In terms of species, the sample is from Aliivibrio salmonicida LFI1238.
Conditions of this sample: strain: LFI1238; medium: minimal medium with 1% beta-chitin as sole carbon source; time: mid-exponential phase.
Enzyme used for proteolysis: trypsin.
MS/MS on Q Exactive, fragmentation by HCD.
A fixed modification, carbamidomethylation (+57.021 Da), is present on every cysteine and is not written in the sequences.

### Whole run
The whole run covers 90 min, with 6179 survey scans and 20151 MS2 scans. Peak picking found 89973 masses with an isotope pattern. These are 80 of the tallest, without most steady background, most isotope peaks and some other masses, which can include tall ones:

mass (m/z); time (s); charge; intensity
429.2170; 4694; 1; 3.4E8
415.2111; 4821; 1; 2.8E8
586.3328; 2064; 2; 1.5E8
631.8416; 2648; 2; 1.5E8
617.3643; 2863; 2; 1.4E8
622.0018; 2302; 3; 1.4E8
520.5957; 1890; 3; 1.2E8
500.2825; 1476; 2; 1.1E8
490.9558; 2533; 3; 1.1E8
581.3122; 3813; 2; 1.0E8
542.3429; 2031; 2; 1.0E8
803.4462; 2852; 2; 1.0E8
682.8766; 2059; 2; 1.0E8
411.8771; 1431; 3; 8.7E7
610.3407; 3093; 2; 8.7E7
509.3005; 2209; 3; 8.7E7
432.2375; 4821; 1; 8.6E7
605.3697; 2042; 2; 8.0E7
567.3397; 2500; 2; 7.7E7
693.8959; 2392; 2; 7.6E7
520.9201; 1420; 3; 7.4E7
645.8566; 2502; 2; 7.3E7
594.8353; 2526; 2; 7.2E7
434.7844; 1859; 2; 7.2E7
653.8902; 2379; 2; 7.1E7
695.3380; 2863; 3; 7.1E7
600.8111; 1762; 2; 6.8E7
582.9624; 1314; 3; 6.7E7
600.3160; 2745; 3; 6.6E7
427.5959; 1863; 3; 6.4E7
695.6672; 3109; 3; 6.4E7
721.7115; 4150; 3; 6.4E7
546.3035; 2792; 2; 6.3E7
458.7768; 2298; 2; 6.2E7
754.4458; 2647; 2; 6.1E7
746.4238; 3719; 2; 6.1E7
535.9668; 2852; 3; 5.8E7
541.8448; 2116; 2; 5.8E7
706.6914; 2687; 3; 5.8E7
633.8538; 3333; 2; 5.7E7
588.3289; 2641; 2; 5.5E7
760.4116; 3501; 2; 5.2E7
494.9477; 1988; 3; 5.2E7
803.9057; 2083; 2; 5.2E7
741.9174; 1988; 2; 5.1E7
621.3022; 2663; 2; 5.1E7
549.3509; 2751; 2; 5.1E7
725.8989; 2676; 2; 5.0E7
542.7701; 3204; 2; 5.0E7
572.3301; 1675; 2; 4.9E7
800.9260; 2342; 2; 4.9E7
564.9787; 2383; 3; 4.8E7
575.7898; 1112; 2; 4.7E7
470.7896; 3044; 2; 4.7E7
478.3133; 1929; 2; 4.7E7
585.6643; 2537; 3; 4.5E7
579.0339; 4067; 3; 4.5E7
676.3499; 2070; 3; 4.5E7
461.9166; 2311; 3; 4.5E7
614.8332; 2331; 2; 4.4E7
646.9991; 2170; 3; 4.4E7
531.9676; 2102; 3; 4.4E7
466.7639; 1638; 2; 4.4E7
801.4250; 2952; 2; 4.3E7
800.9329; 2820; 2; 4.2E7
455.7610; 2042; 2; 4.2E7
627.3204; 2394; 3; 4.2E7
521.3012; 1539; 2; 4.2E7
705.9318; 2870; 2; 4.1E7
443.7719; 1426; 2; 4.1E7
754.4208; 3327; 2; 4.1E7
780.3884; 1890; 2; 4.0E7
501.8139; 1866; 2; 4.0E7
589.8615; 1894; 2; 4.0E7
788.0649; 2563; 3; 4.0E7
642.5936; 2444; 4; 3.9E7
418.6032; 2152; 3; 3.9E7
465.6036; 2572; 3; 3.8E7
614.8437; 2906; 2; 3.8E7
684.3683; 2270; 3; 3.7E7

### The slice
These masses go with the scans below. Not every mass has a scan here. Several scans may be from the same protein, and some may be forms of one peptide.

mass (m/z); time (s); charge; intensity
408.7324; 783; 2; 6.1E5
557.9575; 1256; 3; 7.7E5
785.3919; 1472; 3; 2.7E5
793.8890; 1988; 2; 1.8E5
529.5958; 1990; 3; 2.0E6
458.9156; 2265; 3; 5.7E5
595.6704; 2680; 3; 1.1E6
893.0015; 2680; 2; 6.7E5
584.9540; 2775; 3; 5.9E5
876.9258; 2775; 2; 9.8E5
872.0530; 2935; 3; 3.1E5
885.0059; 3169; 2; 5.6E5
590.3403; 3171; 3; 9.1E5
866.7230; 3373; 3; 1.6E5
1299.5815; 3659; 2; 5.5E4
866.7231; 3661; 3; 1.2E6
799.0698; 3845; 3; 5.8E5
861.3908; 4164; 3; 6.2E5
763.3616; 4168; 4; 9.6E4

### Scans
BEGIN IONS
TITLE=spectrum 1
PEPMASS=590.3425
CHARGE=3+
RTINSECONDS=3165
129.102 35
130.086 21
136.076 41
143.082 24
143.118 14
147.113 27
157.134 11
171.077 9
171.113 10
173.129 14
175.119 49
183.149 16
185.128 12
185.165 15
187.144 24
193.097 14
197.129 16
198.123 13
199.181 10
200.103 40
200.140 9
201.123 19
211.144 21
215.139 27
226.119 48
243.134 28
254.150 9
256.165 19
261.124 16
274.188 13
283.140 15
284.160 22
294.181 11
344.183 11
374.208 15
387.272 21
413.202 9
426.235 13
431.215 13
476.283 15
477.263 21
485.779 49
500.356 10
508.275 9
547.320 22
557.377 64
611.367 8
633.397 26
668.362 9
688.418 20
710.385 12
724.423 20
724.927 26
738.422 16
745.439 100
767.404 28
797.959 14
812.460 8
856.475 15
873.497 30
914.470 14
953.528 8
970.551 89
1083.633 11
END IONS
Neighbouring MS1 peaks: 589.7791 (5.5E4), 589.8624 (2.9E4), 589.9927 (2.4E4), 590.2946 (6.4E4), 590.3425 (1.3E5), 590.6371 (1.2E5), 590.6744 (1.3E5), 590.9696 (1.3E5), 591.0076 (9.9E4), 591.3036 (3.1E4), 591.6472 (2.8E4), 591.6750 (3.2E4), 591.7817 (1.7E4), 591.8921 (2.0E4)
Likeliest peptide: AALSTLELPQGMGLIVR, 90%
From: Ribonuclease E (rne, B6EIZ2)
Marked peaks: b2 = 143.08; internal GL-CO = 143.12; internal AL-CO = 157.13; internal GL = 171.11; internal LS-CO = 173.13; y1 = 175.12; internal LP-CO = 183.15; internal AL = 185.13; internal TL-CO = 187.14; internal TL-H2O = 197.13; internal PQ-CO = 198.12; internal LS = 201.12; internal LP = 211.14; internal TL = 215.14; internal PQ = 226.12; internal LE = 243.13; b3 = 256.17; y2 = 274.19; internal PQG = 283.14; internal TLE = 344.18; y3 = 387.27; b5-H2O = 426.24; internal STLE = 431.22; y9-NH3²⁺ = 477.26; y9²⁺ = 485.78; y4 = 500.36; y5 = 557.38; b7-H2O = 668.36; y6 = 688.42; y7 = 745.44; y8-NH3 = 856.48; y8 = 873.50; y9-NH3 = 953.53; y9 = 970.55; y10 = 1083.63
Probably co-isolated: AQVPLSEMFGYATSLR [z=3] - b2 = 200.10; y4 = 476.28; y5 = 547.32; y6 = 710.39; y7 = 767.40; y8 = 914.47

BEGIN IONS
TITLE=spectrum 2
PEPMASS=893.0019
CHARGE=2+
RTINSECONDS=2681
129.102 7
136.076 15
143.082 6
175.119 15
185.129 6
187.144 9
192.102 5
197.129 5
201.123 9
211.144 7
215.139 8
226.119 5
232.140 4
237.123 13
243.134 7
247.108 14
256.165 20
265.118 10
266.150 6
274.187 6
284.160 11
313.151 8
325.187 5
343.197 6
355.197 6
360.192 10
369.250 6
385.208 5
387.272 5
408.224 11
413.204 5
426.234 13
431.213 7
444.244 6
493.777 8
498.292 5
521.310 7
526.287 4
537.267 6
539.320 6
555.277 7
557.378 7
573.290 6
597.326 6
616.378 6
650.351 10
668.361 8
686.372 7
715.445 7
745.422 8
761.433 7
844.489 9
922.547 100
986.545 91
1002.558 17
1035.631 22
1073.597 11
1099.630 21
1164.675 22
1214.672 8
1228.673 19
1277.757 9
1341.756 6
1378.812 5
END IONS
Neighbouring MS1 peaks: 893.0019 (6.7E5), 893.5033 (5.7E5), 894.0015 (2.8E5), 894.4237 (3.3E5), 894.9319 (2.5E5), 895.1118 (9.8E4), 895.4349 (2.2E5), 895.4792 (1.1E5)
Compared with scan 1, this peptide measures about 15.98 Da heavier. The peaks in common include scan 1's b2, b3, y1, y2, y3 and y5. Moved by the same mass, divided by the ion's charge: scan 1's y7 to 761.43, y9 to 986.55, y9²⁺ to 493.78, y10 to 1099.63.
Likeliest peptide: AALSTLELPQGM(+15.99)GLIVR, 99%
From: Ribonuclease E (rne, B6EIZ2)
Marked peaks: b2 = 143.08; y1 = 175.12; b3 = 256.17; y2 = 274.19; b4-H2O = 325.19; b4 = 343.20; y3 = 387.27; b5-H2O = 426.23; internal STLE = 431.21; b5 = 444.24; y9²⁺ = 493.78; b6-H2O = 539.32; y5 = 557.38; b7-H2O = 668.36; b7 = 686.37; y7 = 761.43; y9-CH4SO = 922.55; y9 = 986.55; y10-CH4SO = 1035.63; y10 = 1099.63; y11-CH4SO = 1164.68; y11 = 1228.67; y12-CH4SO = 1277.76; y12 = 1341.76; y13-CH4SO = 1378.81

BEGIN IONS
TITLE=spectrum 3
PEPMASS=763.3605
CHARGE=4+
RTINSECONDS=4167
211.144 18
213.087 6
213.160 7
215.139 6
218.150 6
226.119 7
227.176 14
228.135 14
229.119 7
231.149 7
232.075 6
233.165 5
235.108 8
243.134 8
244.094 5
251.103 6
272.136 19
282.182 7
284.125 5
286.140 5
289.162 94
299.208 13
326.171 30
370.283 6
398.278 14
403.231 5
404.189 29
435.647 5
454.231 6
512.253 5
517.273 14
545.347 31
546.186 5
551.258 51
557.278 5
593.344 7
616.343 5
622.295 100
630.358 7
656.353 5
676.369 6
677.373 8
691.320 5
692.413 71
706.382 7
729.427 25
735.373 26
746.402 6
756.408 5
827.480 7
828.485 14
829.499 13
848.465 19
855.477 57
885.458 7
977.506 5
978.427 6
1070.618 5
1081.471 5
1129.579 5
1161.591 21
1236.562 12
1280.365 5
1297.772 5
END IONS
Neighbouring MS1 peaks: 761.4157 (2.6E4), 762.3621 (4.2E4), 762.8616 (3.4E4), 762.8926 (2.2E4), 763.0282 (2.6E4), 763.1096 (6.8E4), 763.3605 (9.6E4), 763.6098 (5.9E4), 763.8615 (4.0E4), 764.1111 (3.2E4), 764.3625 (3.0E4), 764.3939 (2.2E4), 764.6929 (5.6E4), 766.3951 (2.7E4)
Likeliest peptide: unidentified

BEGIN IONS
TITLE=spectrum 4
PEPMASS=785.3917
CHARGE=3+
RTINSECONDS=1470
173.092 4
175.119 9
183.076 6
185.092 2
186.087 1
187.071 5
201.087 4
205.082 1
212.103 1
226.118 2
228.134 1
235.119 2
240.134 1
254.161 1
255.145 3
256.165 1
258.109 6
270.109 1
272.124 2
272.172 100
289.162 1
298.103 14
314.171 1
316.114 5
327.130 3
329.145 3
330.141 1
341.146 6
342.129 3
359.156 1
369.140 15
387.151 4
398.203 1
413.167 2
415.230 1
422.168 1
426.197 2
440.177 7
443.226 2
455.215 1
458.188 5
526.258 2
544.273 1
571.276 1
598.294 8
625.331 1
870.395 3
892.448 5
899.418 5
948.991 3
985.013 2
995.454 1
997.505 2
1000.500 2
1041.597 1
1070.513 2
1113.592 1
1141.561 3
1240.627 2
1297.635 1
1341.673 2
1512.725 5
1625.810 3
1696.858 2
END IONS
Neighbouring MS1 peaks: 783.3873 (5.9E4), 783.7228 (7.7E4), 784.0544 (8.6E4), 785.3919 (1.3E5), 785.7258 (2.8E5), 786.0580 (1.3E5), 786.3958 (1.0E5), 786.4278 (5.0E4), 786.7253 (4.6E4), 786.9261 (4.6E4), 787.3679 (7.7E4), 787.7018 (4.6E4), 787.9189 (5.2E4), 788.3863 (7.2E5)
Likeliest peptide: EADAALGSANITVNKN(+0.98)SVPNDPR, 90%
From: Serine hydroxymethyltransferase (glyA, B6EHX0)
Marked peaks: a2 = 173.09; y1 = 175.12; b2-H2O = 183.08; internal AN = 186.09; internal AD = 187.07; b2 = 201.09; internal PN = 212.10; internal NI = 228.13; y2-H2O = 254.16; y2-NH3 = 255.15; internal AAL = 256.17; internal ADA = 258.11; y2 = 272.17; b3-H2O = 298.10; b3 = 316.11; internal PND = 327.13; internal ADAA = 329.15; internal GSAN = 330.14; a4 = 359.16; b4-H2O = 369.14; b4 = 387.15; internal SVPN = 398.20; internal VPND = 426.20; b5-H2O = 440.18; b5 = 458.19; b6 = 571.28; y5 = 598.29; y17²⁺ = 892.45; y8 = 899.42; y18²⁺ = 948.99; y10 = 1141.56; y11 = 1240.63; y12 = 1341.67

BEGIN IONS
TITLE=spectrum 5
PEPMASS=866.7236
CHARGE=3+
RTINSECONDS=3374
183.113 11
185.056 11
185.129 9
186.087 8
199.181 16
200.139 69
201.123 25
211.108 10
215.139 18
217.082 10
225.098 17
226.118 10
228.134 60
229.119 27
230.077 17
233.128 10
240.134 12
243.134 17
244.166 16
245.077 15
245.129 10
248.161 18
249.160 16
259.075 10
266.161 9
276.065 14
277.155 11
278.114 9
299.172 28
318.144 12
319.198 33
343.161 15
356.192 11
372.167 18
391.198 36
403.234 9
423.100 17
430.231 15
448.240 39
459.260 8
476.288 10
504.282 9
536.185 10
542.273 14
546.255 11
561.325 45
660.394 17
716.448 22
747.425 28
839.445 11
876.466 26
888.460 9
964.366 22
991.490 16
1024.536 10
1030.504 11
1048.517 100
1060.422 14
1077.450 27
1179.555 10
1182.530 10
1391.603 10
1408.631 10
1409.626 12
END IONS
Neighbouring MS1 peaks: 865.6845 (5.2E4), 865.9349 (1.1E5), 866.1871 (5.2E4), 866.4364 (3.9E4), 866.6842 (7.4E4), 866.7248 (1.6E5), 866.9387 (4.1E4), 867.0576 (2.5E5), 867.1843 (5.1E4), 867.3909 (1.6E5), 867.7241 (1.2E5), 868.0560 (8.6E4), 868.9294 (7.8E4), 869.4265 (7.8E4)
Likeliest peptide: NLAGWM(+15.99)CDILDNMGDESVIEATK, 99%
From: Serine hydroxymethyltransferase (glyA, B6EHX0)
Marked peaks: internal LA = 185.13; a2 = 200.14; internal DI-CO = 201.12; b2-NH3 = 211.11; internal IE-CO = 215.14; internal ES = 217.08; b2 = 228.13; internal DI = 229.12; internal DN = 230.08; internal IE = 243.13; internal DE = 245.08; y2 = 248.16; internal CD = 276.07; b3 = 299.17; y3 = 319.20; internal LDN = 343.16; b4 = 356.19; internal M(+15.99)CD = 423.10; y4-H2O = 430.23; y4 = 448.24; internal M(+15.99)CDI = 536.19; b5 = 542.27; y5 = 561.33; y6 = 660.39; y7 = 747.43; y8 = 876.47; b8 = 964.37; y9 = 991.49; y10-H2O = 1030.50; y10 = 1048.52; b9-NH3 = 1060.42; b9 = 1077.45; y11 = 1179.56; y13-NH3 = 1391.60; y13 = 1408.63; y13 isotope = 1409.63

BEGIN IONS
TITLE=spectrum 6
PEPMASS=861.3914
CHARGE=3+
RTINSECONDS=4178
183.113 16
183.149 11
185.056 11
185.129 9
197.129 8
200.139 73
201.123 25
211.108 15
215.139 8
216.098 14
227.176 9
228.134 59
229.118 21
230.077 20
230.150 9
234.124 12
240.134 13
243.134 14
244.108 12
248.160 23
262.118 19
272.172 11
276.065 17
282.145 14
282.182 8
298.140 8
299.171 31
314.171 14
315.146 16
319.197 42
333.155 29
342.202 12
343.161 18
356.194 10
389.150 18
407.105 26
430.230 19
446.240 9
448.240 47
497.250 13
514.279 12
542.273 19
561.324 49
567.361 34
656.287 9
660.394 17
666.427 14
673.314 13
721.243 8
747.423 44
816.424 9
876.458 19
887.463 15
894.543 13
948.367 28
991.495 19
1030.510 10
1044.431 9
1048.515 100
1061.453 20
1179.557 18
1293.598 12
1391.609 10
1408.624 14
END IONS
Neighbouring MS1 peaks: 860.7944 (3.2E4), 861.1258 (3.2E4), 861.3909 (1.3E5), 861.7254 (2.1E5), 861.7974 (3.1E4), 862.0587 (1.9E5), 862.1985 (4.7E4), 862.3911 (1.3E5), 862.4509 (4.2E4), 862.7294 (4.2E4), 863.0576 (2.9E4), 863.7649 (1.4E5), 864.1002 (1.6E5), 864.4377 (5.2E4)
Relative to scan 5, this peptide measures about 16.00 Da lighter. Shared peaks include scan 5's y4, y5, y6, y7, y9, y10, y11 and y13. Shifted by that mass: scan 5's b8 to 948.37, b9 to 1061.45.
Likeliest peptide: NLAGWMCDILDNMGDESVIEATK, 99%
From: Serine hydroxymethyltransferase (glyA, B6EHX0)
Marked peaks: internal LA = 185.13; a2 = 200.14; internal DI-CO = 201.12; b2-NH3 = 211.11; internal IE-CO = 215.14; internal IL = 227.18; b2 = 228.13; internal DI = 229.12; internal DN = 230.08; y2-H2O = 230.15; internal IE = 243.13; internal GW = 244.11; y2 = 248.16; internal CD = 276.07; b3-NH3 = 282.15; b3 = 299.17; internal IEA = 314.17; internal AGW = 315.15; y3 = 319.20; internal DIL = 342.20; internal LDN = 343.16; b4 = 356.19; internal CDI = 389.15; internal MCD = 407.11; y4-H2O = 430.23; y4 = 448.24; a5 = 514.28; b5 = 542.27; y5 = 561.32; b6-NH3 = 656.29; y6 = 660.39; b6 = 673.31; y7 = 747.42; b8 = 948.37; y9 = 991.50; y10-H2O = 1030.51; b9-NH3 = 1044.43; y10 = 1048.52; b9 = 1061.45; y11 = 1179.56; y12 = 1293.60; y13-NH3 = 1391.61; y13 = 1408.62

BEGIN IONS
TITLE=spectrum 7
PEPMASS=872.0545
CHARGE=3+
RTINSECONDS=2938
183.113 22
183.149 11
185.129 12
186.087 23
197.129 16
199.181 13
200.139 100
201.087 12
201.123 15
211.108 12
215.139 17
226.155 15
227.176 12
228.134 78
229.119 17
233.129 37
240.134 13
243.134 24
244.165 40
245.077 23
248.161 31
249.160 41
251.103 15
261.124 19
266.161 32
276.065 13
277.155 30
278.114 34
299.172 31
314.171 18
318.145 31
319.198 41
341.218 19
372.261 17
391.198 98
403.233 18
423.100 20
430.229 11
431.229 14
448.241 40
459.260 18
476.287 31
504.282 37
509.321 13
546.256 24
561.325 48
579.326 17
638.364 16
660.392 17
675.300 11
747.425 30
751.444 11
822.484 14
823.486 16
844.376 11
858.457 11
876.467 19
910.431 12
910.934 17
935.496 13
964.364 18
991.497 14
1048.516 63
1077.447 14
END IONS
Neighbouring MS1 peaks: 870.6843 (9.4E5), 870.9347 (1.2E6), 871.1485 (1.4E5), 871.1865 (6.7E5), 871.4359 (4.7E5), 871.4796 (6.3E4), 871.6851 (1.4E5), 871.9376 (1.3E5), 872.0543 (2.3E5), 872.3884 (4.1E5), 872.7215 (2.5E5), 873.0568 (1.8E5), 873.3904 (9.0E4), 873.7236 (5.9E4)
Compared with scan 5, the neutral mass is about 15.99 Da heavier. Shared peaks include that scan's y3, y4, y5, y6, y7, y8, y9 and y10.
Likeliest peptide: NLAGWM(+15.99)CDILDNM(+15.99)GDESVIEATK, 99%
From: Serine hydroxymethyltransferase (glyA, B6EHX0)
Marked peaks: a2 = 200.14; b2-NH3 = 211.11; b2 = 228.13; y2 = 248.16; b3 = 299.17; internal IEA = 314.17; y3 = 319.20; internal M(+15.99)CD = 423.10; y4-H2O = 430.23; y4 = 448.24; y5 = 561.33; y6 = 660.39; y7 = 747.43; y8-H2O = 858.46; y8 = 876.47; b8 = 964.36; y9 = 991.50; y10 = 1048.52; b9 = 1077.45

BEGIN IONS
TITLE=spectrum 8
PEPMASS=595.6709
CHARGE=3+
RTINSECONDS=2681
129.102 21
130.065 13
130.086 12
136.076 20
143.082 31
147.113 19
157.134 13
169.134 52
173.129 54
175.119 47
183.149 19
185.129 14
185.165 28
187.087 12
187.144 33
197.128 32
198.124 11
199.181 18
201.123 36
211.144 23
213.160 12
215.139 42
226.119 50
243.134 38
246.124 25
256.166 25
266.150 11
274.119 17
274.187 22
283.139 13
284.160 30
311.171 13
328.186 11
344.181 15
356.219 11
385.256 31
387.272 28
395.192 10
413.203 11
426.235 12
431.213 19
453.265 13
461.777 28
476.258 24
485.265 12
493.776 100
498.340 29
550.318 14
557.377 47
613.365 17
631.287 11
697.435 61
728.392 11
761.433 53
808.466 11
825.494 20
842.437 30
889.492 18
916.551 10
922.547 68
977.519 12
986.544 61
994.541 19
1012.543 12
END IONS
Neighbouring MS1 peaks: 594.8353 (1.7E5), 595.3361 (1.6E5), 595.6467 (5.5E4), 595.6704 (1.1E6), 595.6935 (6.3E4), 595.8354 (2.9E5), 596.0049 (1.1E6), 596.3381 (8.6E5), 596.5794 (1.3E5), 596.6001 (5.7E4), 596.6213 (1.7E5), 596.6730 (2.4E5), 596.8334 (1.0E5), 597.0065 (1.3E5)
The same neutral mass as scan 2, in a different charge state and at about the same time. Shared peaks include scan 2's b3, y1, y2, y3, y5, y7, y9 and y9²⁺.
Likeliest peptide: AALSTLELPQGM(+15.99)GLIVR, 99%
From: Ribonuclease E (rne, B6EIZ2)
Marked peaks: b2 = 143.08; y1 = 175.12; b3 = 256.17; y2 = 274.19; internal PQG = 283.14; internal TLE = 344.18; internal LEL = 356.22; y3 = 387.27; b5-H2O = 426.24; internal STLE = 431.21; y9-CH4SO²⁺ = 461.78; y9-NH3²⁺ = 485.27; y9²⁺ = 493.78; y10²⁺ = 550.32; y5 = 557.38; y7-CH4SO = 697.44; y7 = 761.43; y8-CH4SO = 825.49; y8 = 889.49; y9-CH4SO = 922.55; y9 = 986.54

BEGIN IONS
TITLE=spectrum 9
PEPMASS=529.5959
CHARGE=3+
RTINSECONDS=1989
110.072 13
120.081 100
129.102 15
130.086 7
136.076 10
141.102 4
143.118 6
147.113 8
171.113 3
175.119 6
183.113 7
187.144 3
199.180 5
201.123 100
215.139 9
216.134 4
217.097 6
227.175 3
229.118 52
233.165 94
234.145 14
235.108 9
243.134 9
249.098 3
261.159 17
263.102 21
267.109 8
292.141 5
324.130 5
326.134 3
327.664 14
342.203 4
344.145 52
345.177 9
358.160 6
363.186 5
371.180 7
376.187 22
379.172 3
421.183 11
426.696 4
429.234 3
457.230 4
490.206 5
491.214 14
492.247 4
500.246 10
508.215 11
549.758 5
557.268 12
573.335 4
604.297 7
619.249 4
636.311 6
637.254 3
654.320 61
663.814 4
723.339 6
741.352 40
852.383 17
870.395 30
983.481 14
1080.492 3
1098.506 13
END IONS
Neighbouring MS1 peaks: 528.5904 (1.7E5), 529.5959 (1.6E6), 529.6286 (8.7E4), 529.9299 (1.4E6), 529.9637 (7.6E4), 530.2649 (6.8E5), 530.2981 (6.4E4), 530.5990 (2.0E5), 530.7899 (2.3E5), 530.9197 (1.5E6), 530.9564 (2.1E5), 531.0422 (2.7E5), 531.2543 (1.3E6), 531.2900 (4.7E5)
Likeliest peptide: LFDLDIESPGHESK, 99%
From: Ribonuclease E (rne, B6EIZ2)
Marked peaks: imm H = 110.07; imm F = 120.08; y1-H2O = 129.10; y1-NH3 = 130.09; y1 = 147.11; internal DL-CO = 201.12; internal IE-CO = 215.14; y2-H2O = 216.13; internal DL = 229.12; a2 = 233.17; y2 = 234.15; internal FD-CO = 235.11; internal IE = 243.13; internal HE-H2O = 249.10; b2 = 261.16; internal FD = 263.10; internal HE = 267.11; internal PGH = 292.14; internal GHE = 324.13; y6²⁺ = 327.66; internal LDI = 342.20; internal DLD = 344.15; y3-H2O = 345.18; internal DIE = 358.16; y3 = 363.19; y7²⁺ = 371.18; b3 = 376.19; internal SPGH = 379.17; internal PGHE = 421.18; y8-H2O²⁺ = 426.70; internal DLDI = 457.23; internal FDLD = 491.21; y9²⁺ = 492.25; y4 = 500.25; internal PGHES = 508.22; y10²⁺ = 549.76; y5 = 557.27; b5 = 604.30; y6-H2O = 636.31; y6 = 654.32; y12²⁺ = 663.81; y7-H2O = 723.34; y7 = 741.35; y8-H2O = 852.38; y8 = 870.40; y9 = 983.48; y10-H2O = 1080.49; y10 = 1098.51

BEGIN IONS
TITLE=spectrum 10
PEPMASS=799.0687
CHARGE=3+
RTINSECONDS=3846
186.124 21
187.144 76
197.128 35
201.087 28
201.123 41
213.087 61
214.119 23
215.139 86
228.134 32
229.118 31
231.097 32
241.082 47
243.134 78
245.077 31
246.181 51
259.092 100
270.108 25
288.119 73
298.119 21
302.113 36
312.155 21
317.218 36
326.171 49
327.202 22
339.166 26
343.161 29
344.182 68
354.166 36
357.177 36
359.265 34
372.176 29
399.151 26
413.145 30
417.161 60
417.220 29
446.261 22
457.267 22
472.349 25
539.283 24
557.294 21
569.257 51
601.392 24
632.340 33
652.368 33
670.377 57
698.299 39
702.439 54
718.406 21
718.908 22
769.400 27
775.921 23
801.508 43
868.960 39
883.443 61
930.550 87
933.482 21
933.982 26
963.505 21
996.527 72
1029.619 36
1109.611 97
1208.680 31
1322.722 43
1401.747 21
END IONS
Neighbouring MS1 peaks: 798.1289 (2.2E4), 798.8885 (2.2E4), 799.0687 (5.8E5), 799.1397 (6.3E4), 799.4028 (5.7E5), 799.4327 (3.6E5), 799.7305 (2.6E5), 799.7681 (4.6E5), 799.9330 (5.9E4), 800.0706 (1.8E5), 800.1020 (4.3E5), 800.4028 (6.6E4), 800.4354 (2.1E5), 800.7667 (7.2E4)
Likeliest peptide: SAEELEWDLNVLLNHWEAVK, 99%
From: Ribonuclease E (rne, B6EIZ2)
Marked peaks: y2 = 246.18; b3-H2O = 270.11; b3 = 288.12; y3 = 317.22; internal LNV = 327.20; internal DLN = 343.16; internal EEL-H2O = 354.17; internal EEL = 372.18; b4-H2O = 399.15; b4 = 417.16; y4 = 446.26; y5 = 632.34; y12²⁺ = 718.41; y12²⁺ isotope = 718.91; y6 = 769.40; y13²⁺ = 775.92; y14²⁺ = 868.96; y7 = 883.44; y15²⁺ = 933.48; y15²⁺ isotope = 933.98; y8 = 996.53; y9 = 1109.61; y10 = 1208.68; y11 = 1322.72

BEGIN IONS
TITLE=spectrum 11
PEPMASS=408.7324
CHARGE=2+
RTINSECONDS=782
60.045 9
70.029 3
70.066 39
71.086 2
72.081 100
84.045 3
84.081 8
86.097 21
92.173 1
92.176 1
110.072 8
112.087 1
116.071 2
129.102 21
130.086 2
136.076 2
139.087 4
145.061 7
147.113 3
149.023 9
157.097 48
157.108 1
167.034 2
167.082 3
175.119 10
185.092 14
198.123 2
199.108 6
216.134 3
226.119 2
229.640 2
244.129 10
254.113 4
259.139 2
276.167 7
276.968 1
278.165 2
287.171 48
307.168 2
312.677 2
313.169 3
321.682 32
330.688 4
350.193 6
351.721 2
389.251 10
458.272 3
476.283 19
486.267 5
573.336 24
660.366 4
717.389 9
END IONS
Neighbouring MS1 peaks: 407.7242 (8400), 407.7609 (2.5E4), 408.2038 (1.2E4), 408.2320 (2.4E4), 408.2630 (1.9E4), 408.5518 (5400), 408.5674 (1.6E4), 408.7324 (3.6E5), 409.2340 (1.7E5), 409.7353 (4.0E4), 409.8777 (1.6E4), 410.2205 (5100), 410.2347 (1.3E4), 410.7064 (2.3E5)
Likeliest peptide: VGSPSITR, 99%
From: Serine hydroxymethyltransferase (glyA, B6EHX0)
Marked peaks: imm S = 60.05; imm P = 70.07; imm V = 72.08; imm L/I = 86.10; imm R-NH3 = 112.09; a2 = 129.10; b2-H2O = 139.09; internal GS = 145.06; b2 = 157.10; y1-H2O = 157.11; internal SP-H2O = 167.08; y1 = 175.12; internal SP = 185.09; a3 = 216.13; b3-H2O = 226.12; y4-H2O²⁺ = 229.64; b3 = 244.13; y2-NH3 = 259.14; y2 = 276.17; y5-H2O²⁺ = 278.17; y5²⁺ = 287.17; y6-H2O²⁺ = 321.68; y6²⁺ = 330.69; y7-H2O²⁺ = 350.19; y3 = 389.25; y4-H2O = 458.27; y4 = 476.28; y5 = 573.34; y6 = 660.37; y7 = 717.39

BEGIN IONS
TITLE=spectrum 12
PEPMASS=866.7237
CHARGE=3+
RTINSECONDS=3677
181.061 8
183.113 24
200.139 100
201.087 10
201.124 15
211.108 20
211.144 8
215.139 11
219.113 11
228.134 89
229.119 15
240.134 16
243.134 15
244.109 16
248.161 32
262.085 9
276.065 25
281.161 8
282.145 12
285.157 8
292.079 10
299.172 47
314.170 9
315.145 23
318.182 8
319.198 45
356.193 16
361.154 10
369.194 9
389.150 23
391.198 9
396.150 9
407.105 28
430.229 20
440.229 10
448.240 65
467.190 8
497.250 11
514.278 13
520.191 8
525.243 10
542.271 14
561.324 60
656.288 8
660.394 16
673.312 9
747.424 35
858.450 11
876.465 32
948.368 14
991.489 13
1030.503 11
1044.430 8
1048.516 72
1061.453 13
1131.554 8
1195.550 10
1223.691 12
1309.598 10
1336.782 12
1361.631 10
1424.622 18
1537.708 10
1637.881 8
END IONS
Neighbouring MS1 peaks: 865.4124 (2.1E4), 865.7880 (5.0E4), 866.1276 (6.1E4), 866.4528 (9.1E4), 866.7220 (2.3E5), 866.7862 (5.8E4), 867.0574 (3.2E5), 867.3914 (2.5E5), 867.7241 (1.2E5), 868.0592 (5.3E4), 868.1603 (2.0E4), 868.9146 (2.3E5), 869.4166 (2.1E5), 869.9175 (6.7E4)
The same precursor as scan 5, but 5 min later. A modification may sit on another residue here, which would move the fragments between the two sites. Shared peaks include that scan's y3, y4, y5, y6, y7, y8, y9 and y10.
Likeliest peptide: NLAGWMCDILDNM(+15.99)GDESVIEATK, 99%
From: Serine hydroxymethyltransferase (glyA, B6EHX0)
Marked peaks: a2 = 200.14; internal EA = 201.09; internal DI-CO = 201.12; b2-NH3 = 211.11; internal IE-CO = 215.14; b2 = 228.13; internal DI = 229.12; internal IE = 243.13; internal GW = 244.11; y2 = 248.16; internal NM(+15.99) = 262.09; internal CD = 276.07; b3-NH3 = 282.15; internal MC = 292.08; b3 = 299.17; internal IEA = 314.17; internal AGW = 315.15; y3 = 319.20; b4 = 356.19; internal CDI = 389.15; internal MCD = 407.11; y4-H2O = 430.23; y4 = 448.24; a5 = 514.28; internal MCDI = 520.19; b5-NH3 = 525.24; b5 = 542.27; y5 = 561.32; b6-NH3 = 656.29; y6 = 660.39; b6 = 673.31; y7 = 747.42; y8-H2O = 858.45; y8 = 876.47; b8 = 948.37; y9 = 991.49; y10-H2O = 1030.50; b9-NH3 = 1044.43; y10 = 1048.52; b9 = 1061.45; y11-CH4SO = 1131.55; y11 = 1195.55; y12 = 1309.60; y13 = 1424.62; y14 = 1537.71

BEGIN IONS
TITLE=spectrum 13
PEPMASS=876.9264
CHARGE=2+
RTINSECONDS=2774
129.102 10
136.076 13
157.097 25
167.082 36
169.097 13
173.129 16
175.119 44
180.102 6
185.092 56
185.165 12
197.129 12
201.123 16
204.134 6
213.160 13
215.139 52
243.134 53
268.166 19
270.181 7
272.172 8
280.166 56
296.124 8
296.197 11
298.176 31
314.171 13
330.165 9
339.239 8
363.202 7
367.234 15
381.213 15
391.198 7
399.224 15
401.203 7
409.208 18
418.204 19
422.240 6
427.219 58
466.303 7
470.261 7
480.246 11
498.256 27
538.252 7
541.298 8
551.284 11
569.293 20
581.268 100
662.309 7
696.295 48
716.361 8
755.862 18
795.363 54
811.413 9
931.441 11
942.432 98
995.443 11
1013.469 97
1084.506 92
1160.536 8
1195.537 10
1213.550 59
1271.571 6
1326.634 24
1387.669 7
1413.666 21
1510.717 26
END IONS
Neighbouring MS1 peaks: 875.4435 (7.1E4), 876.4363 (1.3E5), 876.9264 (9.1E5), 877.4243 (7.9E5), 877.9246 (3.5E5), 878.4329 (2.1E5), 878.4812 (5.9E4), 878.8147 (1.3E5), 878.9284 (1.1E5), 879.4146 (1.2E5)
Likeliest peptide: IEPSLEAAFVDYGADR, 99%
From: Ribonuclease E (rne, B6EIZ2)
Marked peaks: imm Y = 136.08; internal PS-CO = 157.10; internal PS-H2O = 167.08; internal SL-CO = 173.13; y1 = 175.12; internal PS = 185.09; internal SL = 201.12; a2 = 215.14; b2 = 243.13; internal PSL-H2O = 280.17; internal PSL = 298.18; internal LEA = 314.17; internal SLE = 330.17; a4 = 399.22; internal SLEA = 401.20; b4-H2O = 409.21; y4 = 418.20; b4 = 427.22; internal PSLEA = 498.26; internal PSLEAA = 569.29; y5 = 581.27; y6 = 696.30; y14²⁺ = 755.86; y7 = 795.36; b8 = 811.41; y8 = 942.43; y9 = 1013.47; y10 = 1084.51; y11-H2O = 1195.54; y11 = 1213.55; y12 = 1326.63; y13 = 1413.67; y14 = 1510.72

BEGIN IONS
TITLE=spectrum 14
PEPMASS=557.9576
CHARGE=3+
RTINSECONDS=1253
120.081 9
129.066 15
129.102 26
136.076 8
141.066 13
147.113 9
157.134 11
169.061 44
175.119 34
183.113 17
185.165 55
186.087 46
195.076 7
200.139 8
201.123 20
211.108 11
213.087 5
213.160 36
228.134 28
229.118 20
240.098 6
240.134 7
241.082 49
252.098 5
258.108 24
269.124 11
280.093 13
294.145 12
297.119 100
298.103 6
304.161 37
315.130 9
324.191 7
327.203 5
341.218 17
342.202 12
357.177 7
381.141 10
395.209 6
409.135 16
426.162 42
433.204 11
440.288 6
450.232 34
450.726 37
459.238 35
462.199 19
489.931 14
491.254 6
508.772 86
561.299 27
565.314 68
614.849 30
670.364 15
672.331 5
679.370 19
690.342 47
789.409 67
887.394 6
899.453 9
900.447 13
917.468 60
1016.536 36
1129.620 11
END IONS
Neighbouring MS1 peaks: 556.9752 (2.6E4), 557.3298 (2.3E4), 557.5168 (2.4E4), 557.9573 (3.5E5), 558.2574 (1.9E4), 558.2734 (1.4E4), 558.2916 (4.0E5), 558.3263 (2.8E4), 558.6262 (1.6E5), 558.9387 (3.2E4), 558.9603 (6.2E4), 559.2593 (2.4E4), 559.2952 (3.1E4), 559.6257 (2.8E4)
Likeliest peptide: EGQEVIVQVEKEER, 99%
From: Ribonuclease E (rne, B6EIZ2)
Marked peaks: b2-H2O = 169.06; y1 = 175.12; internal VI-CO = 185.17; internal GQ = 186.09; internal VQ-CO = 200.14; internal EV-CO = 201.12; internal EV-H2O = 211.11; internal VI = 213.16; internal VQ = 228.13; internal EV = 229.12; internal QE-H2O = 240.10; internal QE = 258.11; b3-H2O = 297.12; b3-NH3 = 298.10; y2 = 304.16; b3 = 315.13; internal EVI-H2O = 324.19; internal VQV = 327.20; internal IVQ = 341.22; internal EVI = 342.20; internal QEV = 357.18; y6²⁺ = 395.21; b4-H2O = 426.16; y3 = 433.20; internal VIVQ = 440.29; y7-H2O²⁺ = 450.23; y7-NH3²⁺ = 450.73; y7²⁺ = 459.24; y8²⁺ = 508.77; y4 = 561.30; y9²⁺ = 565.31; y10²⁺ = 614.85; y11-H2O²⁺ = 670.36; y5-H2O = 672.33; y11²⁺ = 679.37; y5 = 690.34; y6 = 789.41; y7-H2O = 899.45; y7-NH3 = 900.45; y7 = 917.47; y8 = 1016.54; y9 = 1129.62

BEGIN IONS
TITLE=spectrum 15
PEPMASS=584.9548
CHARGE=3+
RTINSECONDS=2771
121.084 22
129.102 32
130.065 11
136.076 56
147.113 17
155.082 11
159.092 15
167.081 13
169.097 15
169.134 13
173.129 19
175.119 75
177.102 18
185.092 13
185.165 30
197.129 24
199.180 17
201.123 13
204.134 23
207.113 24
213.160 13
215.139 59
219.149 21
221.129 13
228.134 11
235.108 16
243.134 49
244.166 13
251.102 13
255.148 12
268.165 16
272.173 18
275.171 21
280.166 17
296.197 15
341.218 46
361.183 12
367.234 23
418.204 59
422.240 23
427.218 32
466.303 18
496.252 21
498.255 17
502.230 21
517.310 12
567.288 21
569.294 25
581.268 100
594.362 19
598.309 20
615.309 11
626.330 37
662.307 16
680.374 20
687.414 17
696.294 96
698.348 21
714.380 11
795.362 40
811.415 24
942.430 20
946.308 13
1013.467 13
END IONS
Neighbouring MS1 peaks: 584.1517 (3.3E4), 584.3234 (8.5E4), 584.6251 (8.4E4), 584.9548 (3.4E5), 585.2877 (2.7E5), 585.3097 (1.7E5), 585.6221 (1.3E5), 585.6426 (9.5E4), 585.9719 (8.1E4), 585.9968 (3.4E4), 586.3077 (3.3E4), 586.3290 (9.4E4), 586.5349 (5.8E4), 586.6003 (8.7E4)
The same neutral mass as scan 13, in a different charge state and at about the same time. Recurring here: that scan's b8, y1, y4, y5, y6, y7, y8 and y9.
Likeliest peptide: IEPSLEAAFVDYGADR, 99%
From: Ribonuclease E (rne, B6EIZ2)
Marked peaks: imm Y = 136.08; internal PS-H2O = 167.08; internal SL-CO = 173.13; y1 = 175.12; internal PS = 185.09; internal SL = 201.12; a2 = 215.14; b2 = 243.13; y3 = 361.18; y4 = 418.20; b4 = 427.22; internal PSLEA = 498.26; internal PSLEAA = 569.29; y5 = 581.27; y6 = 696.29; y7 = 795.36; b8 = 811.42; y8 = 942.43; y9 = 1013.47

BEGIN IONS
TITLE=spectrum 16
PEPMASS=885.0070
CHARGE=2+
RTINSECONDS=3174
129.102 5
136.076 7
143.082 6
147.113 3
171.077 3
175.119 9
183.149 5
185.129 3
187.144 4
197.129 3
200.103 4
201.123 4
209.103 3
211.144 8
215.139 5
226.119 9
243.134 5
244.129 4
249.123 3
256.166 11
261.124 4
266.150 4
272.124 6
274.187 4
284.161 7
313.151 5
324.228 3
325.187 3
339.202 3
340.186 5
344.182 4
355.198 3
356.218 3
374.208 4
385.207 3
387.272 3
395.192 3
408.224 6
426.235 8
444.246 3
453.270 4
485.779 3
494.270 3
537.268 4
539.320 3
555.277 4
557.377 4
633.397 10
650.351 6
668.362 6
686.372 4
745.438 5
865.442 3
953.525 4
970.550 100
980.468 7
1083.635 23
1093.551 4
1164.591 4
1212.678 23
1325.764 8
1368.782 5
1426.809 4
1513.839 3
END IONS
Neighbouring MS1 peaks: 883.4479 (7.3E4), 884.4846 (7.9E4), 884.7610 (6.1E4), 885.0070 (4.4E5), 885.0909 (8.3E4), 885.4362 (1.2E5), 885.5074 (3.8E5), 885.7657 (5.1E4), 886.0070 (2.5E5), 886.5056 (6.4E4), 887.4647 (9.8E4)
The same neutral mass as scan 1, at another charge and at about the same time. Shared peaks include scan 1's y1, y2, y3, y5, y7, y9, y9²⁺ and y10.
Likeliest peptide: AALSTLELPQGMGLIVR, 99%
From: Ribonuclease E (rne, B6EIZ2)
Marked peaks: b2 = 143.08; y1 = 175.12; internal LP-CO = 183.15; internal AL = 185.13; internal TL-CO = 187.14; internal TL-H2O = 197.13; internal LS = 201.12; internal LP = 211.14; internal TL = 215.14; internal PQ = 226.12; internal LE = 243.13; b3 = 256.17; y2 = 274.19; b4-H2O = 325.19; internal LPQ = 339.20; internal ELP = 340.19; internal TLE = 344.18; internal LEL = 356.22; y3 = 387.27; b5-H2O = 426.24; b5 = 444.25; internal LELP = 453.27; y9²⁺ = 485.78; b6-H2O = 539.32; y5 = 557.38; b7-H2O = 668.36; b7 = 686.37; y7 = 745.44; y9-NH3 = 953.53; y9 = 970.55; y10 = 1083.64; y11 = 1212.68; y12 = 1325.76; y13 = 1426.81; y14 = 1513.84

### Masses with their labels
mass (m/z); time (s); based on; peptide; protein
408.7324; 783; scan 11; VGSPSITR; glyA
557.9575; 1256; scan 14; EGQEVIVQVEKEER; rne
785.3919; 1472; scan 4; EADAALGSANITVNKN(+0.98)SVPNDPR; glyA
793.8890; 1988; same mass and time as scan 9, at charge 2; LFDLDIESPGHESK; rne
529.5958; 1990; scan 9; LFDLDIESPGHESK; rne
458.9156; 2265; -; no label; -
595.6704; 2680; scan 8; AALSTLELPQGM(+15.99)GLIVR; rne
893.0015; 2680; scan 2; AALSTLELPQGM(+15.99)GLIVR; rne
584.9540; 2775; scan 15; IEPSLEAAFVDYGADR; rne
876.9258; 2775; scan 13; IEPSLEAAFVDYGADR; rne
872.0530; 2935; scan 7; NLAGWM(+15.99)CDILDNM(+15.99)GDESVIEATK; glyA
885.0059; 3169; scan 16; AALSTLELPQGMGLIVR; rne
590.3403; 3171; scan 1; AALSTLELPQGMGLIVR; rne
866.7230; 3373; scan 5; NLAGWM(+15.99)CDILDNMGDESVIEATK; glyA
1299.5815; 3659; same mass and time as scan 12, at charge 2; NLAGWMCDILDNM(+15.99)GDESVIEATK; glyA
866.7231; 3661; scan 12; NLAGWMCDILDNM(+15.99)GDESVIEATK; glyA
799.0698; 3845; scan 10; SAEELEWDLNVLLNHWEAVK; rne
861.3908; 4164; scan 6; NLAGWMCDILDNMGDESVIEATK; glyA
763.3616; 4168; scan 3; no label; -

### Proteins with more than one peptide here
- Scans 1, 2, 8, 9, 10, 13, 14, 15 and 16: 5 peptides of Ribonuclease E (rne, B6EIZ2). These scans cover residues 24-37, 49-64, 96-109, 153-169 and 176-195 of its 1015 residues.
- Scans 4, 5, 6, 7, 11 and 12: 3 peptides of Serine hydroxymethyltransferase (glyA, B6EHX0). These scans cover residues 331-353, 363-370 and 380-402 of its 416 residues.